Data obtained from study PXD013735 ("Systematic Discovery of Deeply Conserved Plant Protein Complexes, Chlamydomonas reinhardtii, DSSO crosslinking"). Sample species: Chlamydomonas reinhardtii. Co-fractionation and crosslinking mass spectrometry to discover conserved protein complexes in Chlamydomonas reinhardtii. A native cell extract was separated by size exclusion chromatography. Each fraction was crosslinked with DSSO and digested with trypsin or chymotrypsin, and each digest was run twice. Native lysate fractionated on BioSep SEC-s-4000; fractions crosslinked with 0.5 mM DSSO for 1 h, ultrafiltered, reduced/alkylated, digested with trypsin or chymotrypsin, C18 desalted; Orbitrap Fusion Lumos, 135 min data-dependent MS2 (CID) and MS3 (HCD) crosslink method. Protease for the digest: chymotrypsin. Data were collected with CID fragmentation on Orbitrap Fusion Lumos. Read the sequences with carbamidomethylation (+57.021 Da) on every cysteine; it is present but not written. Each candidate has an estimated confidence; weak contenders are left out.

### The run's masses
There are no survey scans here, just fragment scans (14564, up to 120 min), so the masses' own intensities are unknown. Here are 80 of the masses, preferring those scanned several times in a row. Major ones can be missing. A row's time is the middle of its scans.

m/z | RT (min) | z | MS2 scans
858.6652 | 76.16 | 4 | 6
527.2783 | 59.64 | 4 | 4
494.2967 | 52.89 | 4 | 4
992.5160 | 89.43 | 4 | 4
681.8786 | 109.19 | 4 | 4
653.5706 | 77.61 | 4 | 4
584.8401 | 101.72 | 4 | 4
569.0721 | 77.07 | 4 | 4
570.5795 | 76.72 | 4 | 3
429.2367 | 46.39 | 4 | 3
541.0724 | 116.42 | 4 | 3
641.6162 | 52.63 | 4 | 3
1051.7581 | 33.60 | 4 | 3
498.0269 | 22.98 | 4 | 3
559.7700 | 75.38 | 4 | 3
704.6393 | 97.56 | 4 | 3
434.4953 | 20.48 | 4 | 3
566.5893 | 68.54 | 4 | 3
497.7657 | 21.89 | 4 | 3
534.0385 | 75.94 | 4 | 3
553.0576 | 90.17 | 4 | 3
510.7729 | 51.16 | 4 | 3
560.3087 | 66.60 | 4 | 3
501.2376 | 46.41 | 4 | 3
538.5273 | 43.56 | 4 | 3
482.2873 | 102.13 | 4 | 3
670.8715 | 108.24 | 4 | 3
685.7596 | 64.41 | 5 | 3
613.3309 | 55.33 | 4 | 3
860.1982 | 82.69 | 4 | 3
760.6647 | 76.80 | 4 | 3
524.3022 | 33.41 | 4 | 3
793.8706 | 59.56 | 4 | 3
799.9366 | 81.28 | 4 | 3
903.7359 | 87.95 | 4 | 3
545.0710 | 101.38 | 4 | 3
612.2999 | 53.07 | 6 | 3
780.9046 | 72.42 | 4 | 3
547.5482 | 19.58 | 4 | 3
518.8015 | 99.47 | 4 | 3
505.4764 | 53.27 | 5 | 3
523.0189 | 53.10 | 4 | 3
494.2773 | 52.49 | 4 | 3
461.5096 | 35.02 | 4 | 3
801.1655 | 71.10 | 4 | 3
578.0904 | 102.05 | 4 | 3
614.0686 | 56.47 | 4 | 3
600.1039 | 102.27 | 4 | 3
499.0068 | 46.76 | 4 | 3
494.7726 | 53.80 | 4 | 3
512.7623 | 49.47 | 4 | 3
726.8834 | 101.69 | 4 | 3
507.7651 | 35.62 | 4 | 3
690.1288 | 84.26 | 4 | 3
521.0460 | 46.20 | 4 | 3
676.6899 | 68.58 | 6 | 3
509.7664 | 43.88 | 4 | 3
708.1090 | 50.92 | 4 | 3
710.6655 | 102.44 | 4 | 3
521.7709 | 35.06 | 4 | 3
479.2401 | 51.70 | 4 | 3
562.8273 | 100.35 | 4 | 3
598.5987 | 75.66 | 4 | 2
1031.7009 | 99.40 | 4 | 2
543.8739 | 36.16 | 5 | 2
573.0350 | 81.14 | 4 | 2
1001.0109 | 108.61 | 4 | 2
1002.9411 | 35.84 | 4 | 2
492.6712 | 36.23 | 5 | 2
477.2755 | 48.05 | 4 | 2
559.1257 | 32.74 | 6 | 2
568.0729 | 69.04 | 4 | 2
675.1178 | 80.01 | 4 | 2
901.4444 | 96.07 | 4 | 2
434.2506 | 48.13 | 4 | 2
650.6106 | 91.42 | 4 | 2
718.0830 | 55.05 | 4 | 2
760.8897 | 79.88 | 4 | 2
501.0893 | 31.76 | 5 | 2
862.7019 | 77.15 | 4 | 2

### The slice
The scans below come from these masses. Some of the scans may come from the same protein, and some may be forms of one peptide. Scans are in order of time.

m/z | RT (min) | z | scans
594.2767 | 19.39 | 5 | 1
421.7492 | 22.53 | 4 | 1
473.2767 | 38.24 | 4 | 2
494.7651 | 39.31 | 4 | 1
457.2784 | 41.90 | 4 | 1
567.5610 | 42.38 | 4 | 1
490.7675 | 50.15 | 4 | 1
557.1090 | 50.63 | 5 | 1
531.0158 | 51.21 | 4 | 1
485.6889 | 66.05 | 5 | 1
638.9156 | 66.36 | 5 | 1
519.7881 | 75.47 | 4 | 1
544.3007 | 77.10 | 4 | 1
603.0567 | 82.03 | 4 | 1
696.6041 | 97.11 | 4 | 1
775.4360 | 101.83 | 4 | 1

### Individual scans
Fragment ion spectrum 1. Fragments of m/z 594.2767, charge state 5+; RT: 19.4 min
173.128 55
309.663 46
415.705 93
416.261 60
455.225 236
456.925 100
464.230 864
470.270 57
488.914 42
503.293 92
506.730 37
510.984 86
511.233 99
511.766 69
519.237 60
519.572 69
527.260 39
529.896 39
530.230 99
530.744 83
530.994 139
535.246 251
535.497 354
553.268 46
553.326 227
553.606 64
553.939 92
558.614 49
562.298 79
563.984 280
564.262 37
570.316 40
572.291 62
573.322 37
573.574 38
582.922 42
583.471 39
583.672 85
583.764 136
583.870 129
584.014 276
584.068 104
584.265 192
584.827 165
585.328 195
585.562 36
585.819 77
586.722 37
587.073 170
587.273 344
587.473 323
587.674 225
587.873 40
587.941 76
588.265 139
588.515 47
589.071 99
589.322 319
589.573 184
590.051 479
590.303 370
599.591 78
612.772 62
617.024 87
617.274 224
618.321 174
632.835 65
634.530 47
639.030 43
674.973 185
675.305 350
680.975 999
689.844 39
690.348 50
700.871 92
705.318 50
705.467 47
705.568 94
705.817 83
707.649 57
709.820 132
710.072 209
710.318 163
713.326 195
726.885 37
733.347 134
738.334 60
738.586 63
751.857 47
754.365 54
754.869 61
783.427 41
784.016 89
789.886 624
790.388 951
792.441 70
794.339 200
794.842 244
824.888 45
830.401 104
Proposed sequence: QADIDRASHEHKDHGDVEPPDDSRQL
Conf.: 0.60
Next best: none of these [0.40]
Source protein: Dynein, 78 kDa intermediate chain, flagellar outer arm (ODA9, Q39578), if the peptide is right
Peak labels:
* 680.975 = b18³⁺
* 464.230 = y8²⁺
* 455.225 = y8-H2O²⁺
* 713.326 = b19³⁺
* 618.321 = y5
* 733.347 = y6
* 830.401 = y7
* 415.705 = y7²⁺
* 503.293 = y4
* 784.016 = b21³⁺
* 416.261 = y3
* 309.663 = y5²⁺

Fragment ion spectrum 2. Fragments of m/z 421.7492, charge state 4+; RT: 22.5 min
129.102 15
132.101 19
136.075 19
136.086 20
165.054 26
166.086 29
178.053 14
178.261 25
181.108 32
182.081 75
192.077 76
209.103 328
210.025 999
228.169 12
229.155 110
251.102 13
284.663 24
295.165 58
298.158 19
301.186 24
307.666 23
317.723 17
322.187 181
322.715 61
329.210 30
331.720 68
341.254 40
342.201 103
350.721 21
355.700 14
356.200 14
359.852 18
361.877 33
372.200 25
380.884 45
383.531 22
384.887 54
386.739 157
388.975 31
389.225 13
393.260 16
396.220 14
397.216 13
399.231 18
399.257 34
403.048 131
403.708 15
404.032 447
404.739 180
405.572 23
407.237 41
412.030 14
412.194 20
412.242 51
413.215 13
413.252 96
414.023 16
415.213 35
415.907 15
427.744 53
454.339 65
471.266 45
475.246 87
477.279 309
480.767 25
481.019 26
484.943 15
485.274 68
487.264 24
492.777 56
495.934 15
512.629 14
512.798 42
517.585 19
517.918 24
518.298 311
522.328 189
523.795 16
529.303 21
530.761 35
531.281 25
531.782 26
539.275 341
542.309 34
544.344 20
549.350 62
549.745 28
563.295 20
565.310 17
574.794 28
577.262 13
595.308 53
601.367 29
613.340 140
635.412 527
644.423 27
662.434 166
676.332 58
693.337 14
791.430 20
Proposed sequence: KSAGGKQVVEVGGQKVL
Conf.: 0.90
Next best: none in contention
Source protein: Uncharacterized protein (CHLRE_02g093650v5, A8I9I9)
Peak labels:
* 518.298 = b16³⁺
* 485.274 = b15³⁺
* 492.777 = b10²⁺
* 380.884 = b12³⁺
* 341.254 = y3-H2O
* 542.309 = b11²⁺
* 361.877 = b11³⁺
* 601.367 = y6
* 301.186 = y6²⁺
* 350.721 = y7²⁺
* 529.303 = b6
* 544.344 = y5
* 132.101 = y1

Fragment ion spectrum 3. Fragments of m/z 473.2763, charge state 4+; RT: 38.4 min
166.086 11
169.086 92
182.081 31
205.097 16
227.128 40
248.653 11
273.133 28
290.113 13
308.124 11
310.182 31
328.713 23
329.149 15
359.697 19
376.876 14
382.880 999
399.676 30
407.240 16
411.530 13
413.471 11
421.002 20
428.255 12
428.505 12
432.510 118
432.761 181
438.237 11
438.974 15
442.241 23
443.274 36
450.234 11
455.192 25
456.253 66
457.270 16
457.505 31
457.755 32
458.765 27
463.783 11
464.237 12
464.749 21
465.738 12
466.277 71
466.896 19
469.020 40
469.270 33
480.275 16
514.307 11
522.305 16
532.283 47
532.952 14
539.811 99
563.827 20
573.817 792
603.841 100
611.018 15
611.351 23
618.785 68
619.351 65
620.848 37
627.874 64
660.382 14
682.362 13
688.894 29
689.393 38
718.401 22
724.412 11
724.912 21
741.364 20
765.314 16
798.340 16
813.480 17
Proposed sequence: RSAKAGLQFPVGRIARY
Conf.: 0.90
Next best: none in contention
Source protein: Histone H2A (H2A-II, P50567)
Peak labels:
* 603.841 = y10²⁺
* 539.811 = y9²⁺
* 466.277 = y8²⁺
* 469.020 = precursor-NH3⁴⁺
* 689.393 = y12²⁺ 13C
* 443.274 = b4
* 469.270 = precursor-NH3⁴⁺ 13C
* 182.081 = y1
* 688.894 = y12²⁺
* 718.401 = y6-NH3
* 480.275 = b9²⁺
* 522.305 = y4
* 660.382 = y11²⁺
* 514.307 = b5
* 248.653 = b5-H2O²⁺
* 724.412 = y13²⁺

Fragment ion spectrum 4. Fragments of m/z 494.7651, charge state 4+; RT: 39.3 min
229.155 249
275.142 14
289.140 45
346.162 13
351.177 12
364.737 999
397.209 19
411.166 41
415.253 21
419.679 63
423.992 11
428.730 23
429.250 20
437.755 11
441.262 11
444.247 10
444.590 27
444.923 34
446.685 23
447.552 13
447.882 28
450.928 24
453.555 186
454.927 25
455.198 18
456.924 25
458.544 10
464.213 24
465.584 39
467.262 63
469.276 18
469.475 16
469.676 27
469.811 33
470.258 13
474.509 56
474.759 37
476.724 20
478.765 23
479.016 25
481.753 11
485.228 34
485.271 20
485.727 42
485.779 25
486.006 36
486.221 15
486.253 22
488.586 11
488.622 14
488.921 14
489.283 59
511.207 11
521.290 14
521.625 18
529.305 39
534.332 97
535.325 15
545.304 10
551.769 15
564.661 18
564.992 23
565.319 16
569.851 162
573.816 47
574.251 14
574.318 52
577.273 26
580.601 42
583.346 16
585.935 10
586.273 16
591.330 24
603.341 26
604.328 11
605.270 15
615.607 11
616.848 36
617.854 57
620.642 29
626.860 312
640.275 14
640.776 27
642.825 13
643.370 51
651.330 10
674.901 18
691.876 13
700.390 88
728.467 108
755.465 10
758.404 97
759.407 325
Proposed sequence: VHNPENM[Oxidation]AEAQLLPRKL
Conf.: 0.90
Next best: none in contention
Source protein: Uncharacterized protein (CHLRE_06g307750v5, A8IMR9)
Peak labels:
* 569.851 = y10²⁺
* 534.332 = y9²⁺
* 700.390 = y12²⁺
* 419.679 = b7²⁺
* 467.262 = y12³⁺
* 643.370 = y11²⁺
* 289.140 = b5²⁺
* 411.166 = b7-NH3²⁺
* 469.811 = y8²⁺
* 577.273 = b5
* 479.016 = precursor-CH4SO⁴⁺ 13C
* 446.685 = b8-NH3²⁺
* 478.765 = precursor-CH4SO⁴⁺
* 429.250 = y11³⁺
* 455.198 = b8²⁺
* 346.162 = b6²⁺
* 691.876 = y12-NH3²⁺
* 351.177 = b3
* 511.207 = b9-NH3²⁺

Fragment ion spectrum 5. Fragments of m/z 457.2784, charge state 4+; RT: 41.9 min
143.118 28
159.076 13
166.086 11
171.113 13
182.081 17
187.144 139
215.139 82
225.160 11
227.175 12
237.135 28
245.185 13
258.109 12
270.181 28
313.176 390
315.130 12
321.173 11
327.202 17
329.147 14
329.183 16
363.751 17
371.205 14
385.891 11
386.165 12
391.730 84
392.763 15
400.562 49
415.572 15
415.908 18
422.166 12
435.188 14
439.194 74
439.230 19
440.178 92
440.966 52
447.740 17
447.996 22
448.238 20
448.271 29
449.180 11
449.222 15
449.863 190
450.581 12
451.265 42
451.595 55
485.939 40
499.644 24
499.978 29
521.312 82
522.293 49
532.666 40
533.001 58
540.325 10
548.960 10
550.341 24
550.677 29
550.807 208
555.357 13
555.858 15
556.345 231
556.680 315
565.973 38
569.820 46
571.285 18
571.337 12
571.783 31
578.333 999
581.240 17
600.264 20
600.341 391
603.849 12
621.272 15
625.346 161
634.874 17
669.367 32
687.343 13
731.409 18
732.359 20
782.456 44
Proposed sequence: SAAVSKTAAAPIERVKLL selected as M+1
Conf.: 0.30
Next best: none of these [0.70]
Source protein: ADP,ATP carrier protein (ABT, P27080), if the peptide is right
Peak labels:
* 556.680 = y16³⁺ 13C
* 556.345 = y16³⁺
* 187.144 = y3²⁺
* 533.001 = y15³⁺ 13C
* 532.666 = y15³⁺
* 499.978 = y14³⁺ 13C
* 499.644 = y14³⁺
* 329.183 = b4
* 555.858 = y10²⁺ 13C
* 555.357 = y10²⁺
* 159.076 = b2
* 245.185 = y2
* 227.175 = y2-H2O

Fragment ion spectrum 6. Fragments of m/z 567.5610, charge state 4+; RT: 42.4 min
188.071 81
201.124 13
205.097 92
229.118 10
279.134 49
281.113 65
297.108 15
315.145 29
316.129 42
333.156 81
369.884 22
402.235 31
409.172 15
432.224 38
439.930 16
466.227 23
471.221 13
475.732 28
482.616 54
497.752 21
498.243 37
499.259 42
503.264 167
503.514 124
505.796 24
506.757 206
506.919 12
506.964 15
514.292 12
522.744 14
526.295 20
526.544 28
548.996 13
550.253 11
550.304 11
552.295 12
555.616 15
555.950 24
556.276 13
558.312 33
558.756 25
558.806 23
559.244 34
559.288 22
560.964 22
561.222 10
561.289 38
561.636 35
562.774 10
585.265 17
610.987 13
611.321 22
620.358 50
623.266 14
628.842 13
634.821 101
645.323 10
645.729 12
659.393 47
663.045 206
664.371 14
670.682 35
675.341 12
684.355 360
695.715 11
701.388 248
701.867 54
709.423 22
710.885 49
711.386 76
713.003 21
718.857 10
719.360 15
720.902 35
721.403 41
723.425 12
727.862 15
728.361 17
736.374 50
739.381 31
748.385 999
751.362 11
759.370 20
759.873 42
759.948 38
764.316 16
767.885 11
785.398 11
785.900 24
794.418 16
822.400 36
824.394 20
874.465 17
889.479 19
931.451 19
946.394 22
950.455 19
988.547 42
Proposed sequence: VAAARQRSGLPPIQAKDVQDF
Conf.: 0.99
Next best: none in contention
Source protein: Uncharacterized protein (CHLRE_09g387949v5, A8J135)
Peak labels:
* 701.388 = b20³⁺
* 663.045 = b19³⁺
* 281.113 = y2
* 482.616 = b14³⁺
* 620.358 = b18³⁺
* 659.393 = b13²⁺
* 822.400 = y7
* 402.235 = b12³⁺
* 475.732 = y8²⁺
* 505.796 = b10²⁺
* 369.884 = b11³⁺
* 950.455 = y8
* 439.930 = b13³⁺
* 409.172 = y3
* 623.266 = y5
* 548.996 = b16³⁺
* 723.425 = b14²⁺
* 751.362 = y6

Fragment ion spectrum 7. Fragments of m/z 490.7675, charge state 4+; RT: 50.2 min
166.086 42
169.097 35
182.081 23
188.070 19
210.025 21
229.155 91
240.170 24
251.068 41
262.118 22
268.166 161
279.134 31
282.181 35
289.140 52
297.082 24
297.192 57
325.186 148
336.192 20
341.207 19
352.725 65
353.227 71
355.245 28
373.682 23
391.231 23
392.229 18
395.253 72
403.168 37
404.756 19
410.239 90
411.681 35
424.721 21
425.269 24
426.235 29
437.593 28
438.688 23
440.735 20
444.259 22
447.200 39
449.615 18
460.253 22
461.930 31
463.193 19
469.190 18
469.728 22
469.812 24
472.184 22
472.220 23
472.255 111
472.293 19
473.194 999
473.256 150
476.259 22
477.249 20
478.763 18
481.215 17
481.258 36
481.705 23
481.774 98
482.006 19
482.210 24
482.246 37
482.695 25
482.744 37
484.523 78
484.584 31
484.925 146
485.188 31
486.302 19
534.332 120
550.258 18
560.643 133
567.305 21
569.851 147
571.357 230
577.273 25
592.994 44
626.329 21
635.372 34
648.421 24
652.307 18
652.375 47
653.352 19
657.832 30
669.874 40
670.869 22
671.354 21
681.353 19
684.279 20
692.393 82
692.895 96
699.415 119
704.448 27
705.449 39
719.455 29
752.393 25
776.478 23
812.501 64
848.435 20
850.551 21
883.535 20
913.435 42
Against scan 4, the neutral mass is about 15.99 Da lighter. Recurring here: that scan's b5, b5²⁺, y8²⁺, y9²⁺ and y10²⁺. Moved by the same mass, divided by the ion's charge: that scan's b7²⁺ to 411.681, b8²⁺ to 447.200, y11²⁺ to 635.372, y12²⁺ to 692.393, y12³⁺ to 461.930.
Proposed sequence: VHNPENMAEAQLLPRKL
Conf.: 0.90
Next best: none in contention
Source protein: Uncharacterized protein (CHLRE_06g307750v5, A8IMR9)
Peak labels:
* 569.851 = y10²⁺
* 534.332 = y9²⁺
* 692.895 = y12²⁺ 13C
* 692.393 = y12²⁺
* 289.140 = b5²⁺
* 447.200 = b8²⁺
* 403.168 = b7-NH3²⁺
* 411.681 = b7²⁺
* 635.372 = y11²⁺
* 461.930 = y12³⁺
* 577.273 = b5
* 469.812 = y8²⁺
* 438.688 = b8-NH3²⁺
* 850.551 = y7-NH3

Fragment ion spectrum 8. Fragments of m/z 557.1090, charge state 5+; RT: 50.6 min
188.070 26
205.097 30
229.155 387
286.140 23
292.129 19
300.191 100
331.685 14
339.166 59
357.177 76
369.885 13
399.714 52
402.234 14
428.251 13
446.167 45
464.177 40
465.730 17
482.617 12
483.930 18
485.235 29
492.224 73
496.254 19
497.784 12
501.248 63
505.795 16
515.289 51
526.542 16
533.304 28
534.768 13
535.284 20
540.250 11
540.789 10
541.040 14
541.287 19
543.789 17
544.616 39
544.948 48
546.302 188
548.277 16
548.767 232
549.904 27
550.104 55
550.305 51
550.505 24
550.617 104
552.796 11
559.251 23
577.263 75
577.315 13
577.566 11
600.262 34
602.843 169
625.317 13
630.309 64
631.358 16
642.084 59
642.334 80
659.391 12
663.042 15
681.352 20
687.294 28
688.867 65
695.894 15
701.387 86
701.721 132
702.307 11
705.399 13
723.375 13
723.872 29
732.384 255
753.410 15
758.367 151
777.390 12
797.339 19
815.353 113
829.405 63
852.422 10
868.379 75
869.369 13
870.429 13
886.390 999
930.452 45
Compared with scan 6, the neutral mass is about 514.29 Da heavier. The peaks in common include scan 6's b10²⁺, b11³⁺, b12³⁺, b13²⁺, b14³⁺, b19³⁺ and b20³⁺.
Proposed sequence: VAAARQRSGLPPIQAKDVQDFGTSRL
Conf.: 0.90
Next best: none in contention
Source protein: Uncharacterized protein (CHLRE_09g387949v5, A8J135)
Peak labels:
* 602.843 = b12²⁺
* 701.721 = b20³⁺ 13C
* 701.387 = b20³⁺
* 515.289 = y5-H2O
* 723.872 = y13-H2O²⁺
* 533.304 = y5
* 505.795 = b10²⁺
* 663.042 = b19³⁺
* 331.685 = y6-H2O²⁺
* 402.234 = b12³⁺
* 369.885 = b11³⁺
* 777.390 = y7-H2O
* 482.617 = b14³⁺
* 659.391 = b13²⁺

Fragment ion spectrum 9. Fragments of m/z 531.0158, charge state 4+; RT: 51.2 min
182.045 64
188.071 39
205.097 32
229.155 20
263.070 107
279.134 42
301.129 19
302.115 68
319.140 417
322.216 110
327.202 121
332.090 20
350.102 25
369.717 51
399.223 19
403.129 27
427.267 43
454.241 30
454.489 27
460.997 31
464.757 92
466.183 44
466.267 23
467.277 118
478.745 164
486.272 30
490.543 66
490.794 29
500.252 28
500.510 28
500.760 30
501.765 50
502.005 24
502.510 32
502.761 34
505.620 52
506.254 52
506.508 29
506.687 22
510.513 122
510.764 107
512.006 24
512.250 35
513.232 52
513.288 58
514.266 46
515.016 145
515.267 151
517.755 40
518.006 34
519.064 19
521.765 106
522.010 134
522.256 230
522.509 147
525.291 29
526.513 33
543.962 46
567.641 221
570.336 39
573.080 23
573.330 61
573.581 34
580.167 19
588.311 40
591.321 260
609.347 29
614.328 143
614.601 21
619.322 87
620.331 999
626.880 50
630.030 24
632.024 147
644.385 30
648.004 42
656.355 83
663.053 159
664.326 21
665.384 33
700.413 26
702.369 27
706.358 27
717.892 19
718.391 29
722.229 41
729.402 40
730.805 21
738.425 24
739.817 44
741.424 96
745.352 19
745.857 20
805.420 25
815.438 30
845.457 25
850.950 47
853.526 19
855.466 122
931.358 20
Proposed sequence: DM[Oxidation]SAADDFLNRPEVRKQL
Conf.: 0.99
Next best: none in contention
Source protein: Carboxypeptidase (CHLRE_06g279400v5, A8J1Y2)
Peak labels:
* 620.331 = y16³⁺
* 591.321 = y15³⁺
* 567.641 = y14³⁺
* 515.267 = precursor-CH4SO⁴⁺ 13C
* 515.016 = precursor-CH4SO⁴⁺
* 467.277 = y11³⁺
* 322.216 = y5²⁺
* 263.070 = b2
* 505.620 = y12³⁺
* 626.880 = y10²⁺
* 850.950 = y14²⁺
* 543.962 = y13³⁺
* 739.817 = b13²⁺
* 722.229 = b7
* 570.336 = y9²⁺
* 526.513 = precursor-H2O⁴⁺
* 815.438 = y13²⁺
* 403.129 = b4-H2O
* 700.413 = y11²⁺
* 350.102 = b3
* 738.425 = int. PEVRKQ
* 730.805 = b13-H2O²⁺
* 332.090 = b3-H2O

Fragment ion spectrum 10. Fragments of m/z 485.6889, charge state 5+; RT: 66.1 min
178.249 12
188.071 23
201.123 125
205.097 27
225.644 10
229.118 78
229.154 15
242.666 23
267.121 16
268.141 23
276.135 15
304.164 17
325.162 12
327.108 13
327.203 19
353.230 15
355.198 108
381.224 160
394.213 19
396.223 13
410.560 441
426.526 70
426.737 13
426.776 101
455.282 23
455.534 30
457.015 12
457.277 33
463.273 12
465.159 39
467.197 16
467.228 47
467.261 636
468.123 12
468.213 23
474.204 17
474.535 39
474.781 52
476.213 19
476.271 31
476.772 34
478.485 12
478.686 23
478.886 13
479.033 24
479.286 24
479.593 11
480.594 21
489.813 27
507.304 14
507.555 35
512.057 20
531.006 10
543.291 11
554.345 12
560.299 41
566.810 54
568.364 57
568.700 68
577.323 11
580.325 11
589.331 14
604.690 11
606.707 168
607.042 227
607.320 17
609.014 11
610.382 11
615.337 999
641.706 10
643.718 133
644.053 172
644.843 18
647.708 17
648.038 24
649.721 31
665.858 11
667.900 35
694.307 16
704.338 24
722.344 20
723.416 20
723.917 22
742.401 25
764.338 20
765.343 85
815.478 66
Proposed sequence: [Gln->pyro-Glu]-QRLPEDLQPRLRDKLVPRVL
Conf.: 0.90
Next best: none in contention
Source protein: Guanine nucleotide-binding protein subunit beta-like protein (CHLRE_12g495650v5, A0A2K3D224)
Peak labels:
* 607.042 = y15³⁺ 13C
* 606.707 = y15³⁺
* 381.224 = b3
* 568.700 = y14³⁺ 13C
* 568.364 = y14³⁺
* 649.721 = y16³⁺
* 648.038 = b16³⁺ 13C
* 704.338 = b6-H2O
* 242.666 = y4²⁺
* 268.141 = b2
* 722.344 = b6
* 304.164 = b5²⁺
* 607.320 = b5
* 647.708 = b16³⁺
* 353.230 = a3

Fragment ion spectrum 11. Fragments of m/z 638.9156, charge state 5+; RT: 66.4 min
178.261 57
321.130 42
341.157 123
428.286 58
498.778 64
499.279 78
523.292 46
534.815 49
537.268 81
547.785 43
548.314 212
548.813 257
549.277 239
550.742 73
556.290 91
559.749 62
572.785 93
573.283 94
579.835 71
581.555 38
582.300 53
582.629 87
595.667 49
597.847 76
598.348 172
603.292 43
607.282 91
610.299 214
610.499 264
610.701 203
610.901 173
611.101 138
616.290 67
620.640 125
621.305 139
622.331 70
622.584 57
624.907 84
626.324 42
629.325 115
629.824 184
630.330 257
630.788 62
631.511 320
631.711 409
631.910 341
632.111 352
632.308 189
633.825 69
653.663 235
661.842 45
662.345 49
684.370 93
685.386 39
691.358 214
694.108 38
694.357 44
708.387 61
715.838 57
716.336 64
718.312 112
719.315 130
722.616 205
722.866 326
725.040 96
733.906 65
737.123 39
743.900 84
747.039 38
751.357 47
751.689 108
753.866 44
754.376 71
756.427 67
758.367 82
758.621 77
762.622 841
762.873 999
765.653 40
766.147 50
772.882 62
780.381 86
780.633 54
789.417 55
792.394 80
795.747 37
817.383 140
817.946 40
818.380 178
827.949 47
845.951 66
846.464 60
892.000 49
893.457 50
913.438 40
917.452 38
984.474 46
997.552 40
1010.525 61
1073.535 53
Proposed sequence: AACDQLRDSTLVDM[Oxidation]GVRLEDRPDGKAVW selected as M+1
Conf.: 0.60
Next best: none of these [0.40]
Source protein: cysteine--tRNA ligase (CHLRE_03g169850v5, A0A2K3DWZ7), if the peptide is right
Peak labels:
* 610.499 = y26⁵⁺ 13C
* 653.663 = y17³⁺
* 610.299 = y26⁵⁺
* 691.358 = y18³⁺
* 610.701 = y26⁵⁺ 13C2
* 610.901 = y26⁵⁺ 13C3
* 620.640 = y16³⁺
* 725.040 = y19³⁺
* 607.282 = b11-H2O²⁺
* 582.629 = y15³⁺ 13C
* 792.394 = y21³⁺
* 550.742 = b10-H2O²⁺
* 616.290 = b11²⁺
* 559.749 = b10²⁺
* 582.300 = y15³⁺

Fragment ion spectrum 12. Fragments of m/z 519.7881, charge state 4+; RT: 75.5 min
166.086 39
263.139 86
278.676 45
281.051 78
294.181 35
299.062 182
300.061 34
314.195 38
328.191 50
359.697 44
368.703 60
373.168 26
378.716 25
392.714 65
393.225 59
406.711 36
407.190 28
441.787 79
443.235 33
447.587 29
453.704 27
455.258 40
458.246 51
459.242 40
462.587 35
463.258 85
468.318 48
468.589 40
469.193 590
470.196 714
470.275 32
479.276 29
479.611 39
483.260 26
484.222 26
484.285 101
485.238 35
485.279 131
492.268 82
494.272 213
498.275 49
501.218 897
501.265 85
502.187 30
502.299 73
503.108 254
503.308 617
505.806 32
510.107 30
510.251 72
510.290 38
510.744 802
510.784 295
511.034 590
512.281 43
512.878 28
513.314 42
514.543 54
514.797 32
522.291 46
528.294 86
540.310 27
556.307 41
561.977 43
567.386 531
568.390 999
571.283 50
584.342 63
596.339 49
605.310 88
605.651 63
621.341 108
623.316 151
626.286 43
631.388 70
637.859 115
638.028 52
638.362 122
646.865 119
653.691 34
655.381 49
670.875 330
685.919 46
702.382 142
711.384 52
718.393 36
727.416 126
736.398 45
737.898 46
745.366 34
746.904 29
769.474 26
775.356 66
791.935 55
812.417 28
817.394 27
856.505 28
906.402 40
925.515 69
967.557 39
Proposed sequence: VGKDALAETDKIVLETARF
Conf.: 0.99
Next best: none in contention
Source protein: H(+)-transporting two-sector ATPase (CHLRE_10g461050v5, A8I164)
Peak labels:
* 670.875 = b13²⁺
* 494.272 = y4
* 623.316 = y5
* 702.382 = y12-H2O²⁺
* 485.279 = b14³⁺
* 727.416 = b14²⁺
* 638.362 = y11-H2O²⁺ 13C
* 646.865 = y11²⁺
* 637.859 = y11-H2O²⁺
* 621.341 = b12²⁺
* 605.310 = y5-H2O
* 528.294 = b15³⁺
* 392.714 = b8²⁺
* 584.342 = b6
* 368.703 = y6²⁺
* 393.225 = y3
* 791.935 = b15²⁺
* 711.384 = y12²⁺
* 328.191 = b7²⁺
* 596.339 = y10²⁺
* 498.275 = y13³⁺
* 655.381 = b7
* 737.898 = y13-H2O²⁺
* 736.398 = y6
* 359.697 = y6-H2O²⁺
* 561.977 = b16³⁺
* 166.086 = y1
* 718.393 = y6-H2O
* 443.235 = b9²⁺
* 447.587 = b13³⁺
* 746.904 = y13²⁺

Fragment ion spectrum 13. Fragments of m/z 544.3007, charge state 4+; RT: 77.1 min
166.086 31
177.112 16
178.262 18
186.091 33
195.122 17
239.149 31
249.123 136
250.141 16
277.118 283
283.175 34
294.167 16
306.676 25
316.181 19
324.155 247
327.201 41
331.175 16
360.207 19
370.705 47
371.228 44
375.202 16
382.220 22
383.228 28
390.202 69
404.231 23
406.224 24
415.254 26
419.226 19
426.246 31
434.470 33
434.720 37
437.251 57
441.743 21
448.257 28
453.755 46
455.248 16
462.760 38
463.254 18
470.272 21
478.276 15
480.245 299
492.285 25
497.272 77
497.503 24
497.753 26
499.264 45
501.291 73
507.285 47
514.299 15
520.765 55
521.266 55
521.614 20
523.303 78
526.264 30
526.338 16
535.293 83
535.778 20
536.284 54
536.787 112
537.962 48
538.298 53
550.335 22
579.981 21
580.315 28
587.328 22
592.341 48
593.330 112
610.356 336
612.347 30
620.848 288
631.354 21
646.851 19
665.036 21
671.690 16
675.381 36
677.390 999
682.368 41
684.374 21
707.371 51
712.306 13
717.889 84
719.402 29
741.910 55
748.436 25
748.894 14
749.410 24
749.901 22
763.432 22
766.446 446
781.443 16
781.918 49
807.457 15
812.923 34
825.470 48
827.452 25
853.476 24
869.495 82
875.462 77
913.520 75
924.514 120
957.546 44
Proposed sequence: RVNELQAADRTLEQIVRY
Conf.: 0.90
Next best: none in contention
Source protein: Light-independent protochlorophyllide reductase subunit B (chlB, P36437)
Peak labels:
* 717.889 = y12²⁺
* 437.251 = y3
* 781.918 = y13²⁺
* 370.705 = b6²⁺
* 499.264 = b4
* 682.368 = y11²⁺
* 812.923 = b14²⁺
* 239.149 = b2-NH3
* 612.347 = b5
* 580.315 = b15³⁺ 13C
* 306.676 = b5²⁺
* 406.224 = b7²⁺
* 550.335 = y4
* 684.374 = b12²⁺
* 579.981 = b15³⁺
* 665.036 = b17³⁺
* 441.743 = b8²⁺
* 521.614 = y13³⁺
* 646.851 = y10²⁺
* 455.248 = y11³⁺
* 748.894 = b13²⁺

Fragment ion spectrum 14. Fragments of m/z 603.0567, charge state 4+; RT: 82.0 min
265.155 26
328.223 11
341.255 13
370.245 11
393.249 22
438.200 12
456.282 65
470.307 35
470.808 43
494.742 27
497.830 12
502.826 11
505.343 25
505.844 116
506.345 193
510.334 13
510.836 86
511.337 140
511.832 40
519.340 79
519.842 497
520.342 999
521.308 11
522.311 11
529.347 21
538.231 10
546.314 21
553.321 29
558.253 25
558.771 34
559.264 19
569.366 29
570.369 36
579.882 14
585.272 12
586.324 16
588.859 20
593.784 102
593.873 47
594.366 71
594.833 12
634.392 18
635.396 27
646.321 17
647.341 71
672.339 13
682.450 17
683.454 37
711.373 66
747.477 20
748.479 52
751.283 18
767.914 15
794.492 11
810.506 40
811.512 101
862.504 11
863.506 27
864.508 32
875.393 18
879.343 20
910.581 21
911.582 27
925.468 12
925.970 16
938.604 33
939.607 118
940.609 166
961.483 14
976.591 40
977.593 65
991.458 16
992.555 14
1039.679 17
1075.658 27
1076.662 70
Proposed sequence: KGAM[Oxidation]GVADELQGLLEGSKRADTF
Conf.: 0.60
Next best: none of these [0.40]
Source protein: Aminoacyl-transfer RNA synthetases class-II family profile domain-containing protein (CHLRE_02g142352v5, A0A2K3E417), if the peptide is right
Peak labels:
* 647.341 = y12²⁺
* 711.373 = y13²⁺
* 558.771 = b11²⁺
* 494.742 = b10²⁺
* 875.393 = b9
* 925.970 = y17²⁺ 13C
* 767.914 = y14²⁺
* 438.200 = b9²⁺
* 925.468 = y17²⁺

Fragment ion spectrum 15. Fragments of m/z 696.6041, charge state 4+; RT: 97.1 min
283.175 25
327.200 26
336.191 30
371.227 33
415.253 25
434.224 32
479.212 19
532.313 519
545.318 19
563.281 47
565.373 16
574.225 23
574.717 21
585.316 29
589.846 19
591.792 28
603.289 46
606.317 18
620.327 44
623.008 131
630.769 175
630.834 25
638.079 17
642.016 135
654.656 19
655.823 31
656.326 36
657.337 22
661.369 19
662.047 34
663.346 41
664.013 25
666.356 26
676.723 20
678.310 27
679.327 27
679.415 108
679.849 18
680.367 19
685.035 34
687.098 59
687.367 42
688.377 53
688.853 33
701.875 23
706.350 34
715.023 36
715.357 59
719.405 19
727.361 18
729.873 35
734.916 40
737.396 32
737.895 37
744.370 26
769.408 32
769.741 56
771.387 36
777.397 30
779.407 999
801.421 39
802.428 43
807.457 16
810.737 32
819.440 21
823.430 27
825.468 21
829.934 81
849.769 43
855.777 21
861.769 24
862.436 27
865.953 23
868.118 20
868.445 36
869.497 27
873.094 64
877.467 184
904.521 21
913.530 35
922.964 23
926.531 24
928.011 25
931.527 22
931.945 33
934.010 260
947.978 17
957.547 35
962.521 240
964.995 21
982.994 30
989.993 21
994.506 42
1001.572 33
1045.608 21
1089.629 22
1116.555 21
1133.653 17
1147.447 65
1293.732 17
Proposed sequence: SLDPRDLAADAGGAAAAVRDAIARPEAY
Conf.: 0.99
Next best: none in contention
Source protein: Glutathione synthetase (CHLRE_17g708800v5, A0A2K3CPI0)
Peak labels:
* 779.407 = b7-H2O
* 829.934 = y17²⁺
* 563.281 = b11²⁺
* 801.421 = y16²⁺
* 737.895 = y14²⁺ 13C
* 868.445 = b8
* 656.326 = b14²⁺ 13C
* 706.350 = y6
* 737.396 = y14²⁺
* 655.823 = b14²⁺
* 982.994 = b21²⁺
* 591.792 = b12²⁺
* 823.430 = y25³⁺
* 666.356 = y12²⁺
* 630.834 = y11²⁺
* 861.769 = y26³⁺
* 701.875 = y13²⁺
* 922.964 = y19²⁺
* 819.440 = y7
* 868.118 = b27³⁺
* 479.212 = y4

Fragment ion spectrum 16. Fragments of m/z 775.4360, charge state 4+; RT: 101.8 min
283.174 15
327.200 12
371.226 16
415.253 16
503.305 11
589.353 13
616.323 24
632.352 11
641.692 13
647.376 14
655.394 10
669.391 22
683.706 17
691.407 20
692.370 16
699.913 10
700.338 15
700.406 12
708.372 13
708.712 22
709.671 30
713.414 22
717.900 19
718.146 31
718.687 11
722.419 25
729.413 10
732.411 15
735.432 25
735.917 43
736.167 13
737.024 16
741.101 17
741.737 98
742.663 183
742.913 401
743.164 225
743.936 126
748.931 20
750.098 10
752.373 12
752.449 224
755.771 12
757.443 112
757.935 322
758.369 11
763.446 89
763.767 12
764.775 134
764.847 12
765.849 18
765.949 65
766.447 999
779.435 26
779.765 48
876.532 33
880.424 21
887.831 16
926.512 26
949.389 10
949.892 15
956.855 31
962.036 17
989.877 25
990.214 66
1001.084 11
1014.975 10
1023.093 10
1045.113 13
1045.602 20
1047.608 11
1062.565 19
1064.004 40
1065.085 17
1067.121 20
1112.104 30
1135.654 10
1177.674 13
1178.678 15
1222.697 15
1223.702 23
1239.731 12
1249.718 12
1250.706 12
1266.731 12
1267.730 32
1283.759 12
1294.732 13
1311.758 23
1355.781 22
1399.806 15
Proposed sequence: AIRNDEELGKLLGEVTIASGGVLPNIHAVL
Conf.: 0.60
Next best: none of these [0.40]
Source protein: Histone H2A (H2A-II, P50567), if the peptide is right
Peak labels:
* 741.737 = b22³⁺
* 763.446 = y7
* 990.214 = b29³⁺ 13C
* 779.765 = b23³⁺ 13C
* 876.532 = y8
* 956.855 = b28³⁺
* 1112.104 = b22²⁺
* 779.435 = b23³⁺
* 926.512 = b17²⁺
* 722.419 = y15-H2O²⁺
* 989.877 = b29³⁺
* 708.712 = b21³⁺
* 1062.565 = b21²⁺
* 962.036 = b18²⁺
* 641.692 = b18³⁺

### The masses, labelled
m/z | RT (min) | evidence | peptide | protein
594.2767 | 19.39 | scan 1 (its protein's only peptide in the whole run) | QADIDRASHEHKDHGDVEPPDDSRQL (uncertain) | ODA9, if the peptide is right (rests on one peptide)
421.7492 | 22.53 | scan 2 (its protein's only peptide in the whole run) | KSAGGKQVVEVGGQKVL | Uncharacterized protein (A8I9I9) (rests on one peptide)
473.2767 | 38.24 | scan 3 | RSAKAGLQFPVGRIARY | H2A-II
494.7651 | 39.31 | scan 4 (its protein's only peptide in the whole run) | VHNPENM[Oxidation]AEAQLLPRKL | Uncharacterized protein (A8IMR9) (rests on one peptide)
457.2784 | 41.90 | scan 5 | SAAVSKTAAAPIERVKLL selected as M+1 (only a guess) | ABT, if the peptide is right
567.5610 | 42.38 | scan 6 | VAAARQRSGLPPIQAKDVQDF | Uncharacterized protein (A8J135)
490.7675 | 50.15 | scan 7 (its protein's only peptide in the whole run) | VHNPENMAEAQLLPRKL | Uncharacterized protein (A8IMR9) (rests on one peptide)
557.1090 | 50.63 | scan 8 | VAAARQRSGLPPIQAKDVQDFGTSRL | Uncharacterized protein (A8J135)
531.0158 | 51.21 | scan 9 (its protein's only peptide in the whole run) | DM[Oxidation]SAADDFLNRPEVRKQL | Carboxypeptidase (A8J1Y2) (rests on one peptide)
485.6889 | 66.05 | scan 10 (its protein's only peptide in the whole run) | [Gln->pyro-Glu]-QRLPEDLQPRLRDKLVPRVL | Guanine nucleotide-binding protein subunit beta-like protein (A0A2K3D224) (rests on one peptide)
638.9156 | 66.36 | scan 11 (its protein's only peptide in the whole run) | AACDQLRDSTLVDM[Oxidation]GVRLEDRPDGKAVW selected as M+1 (uncertain) | cysteine--tRNA ligase (A0A2K3DWZ7), if the peptide is right (rests on one peptide)
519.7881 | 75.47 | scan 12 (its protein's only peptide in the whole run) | VGKDALAETDKIVLETARF | H(+)-transporting two-sector ATPase (A8I164) (rests on one peptide)
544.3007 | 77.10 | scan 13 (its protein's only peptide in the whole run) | RVNELQAADRTLEQIVRY | chlB (rests on one peptide)
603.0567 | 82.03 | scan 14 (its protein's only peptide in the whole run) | KGAM[Oxidation]GVADELQGLLEGSKRADTF (uncertain) | Aminoacyl-transfer RNA synthetases class-II family profile domain-containing protein (A0A2K3E417), if the peptide is right (rests on one peptide)
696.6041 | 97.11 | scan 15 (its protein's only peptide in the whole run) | SLDPRDLAADAGGAAAAVRDAIARPEAY | Glutathione synthetase (A0A2K3CPI0) (rests on one peptide)
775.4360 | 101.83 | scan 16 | AIRNDEELGKLLGEVTIASGGVLPNIHAVL (uncertain) | H2A-II, if the peptide is right

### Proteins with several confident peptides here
- Scans 6 and 8: 2 peptides of Uncharacterized protein (CHLRE_09g387949v5, A8J135). These scans cover residues 111-136 of its 439 residues.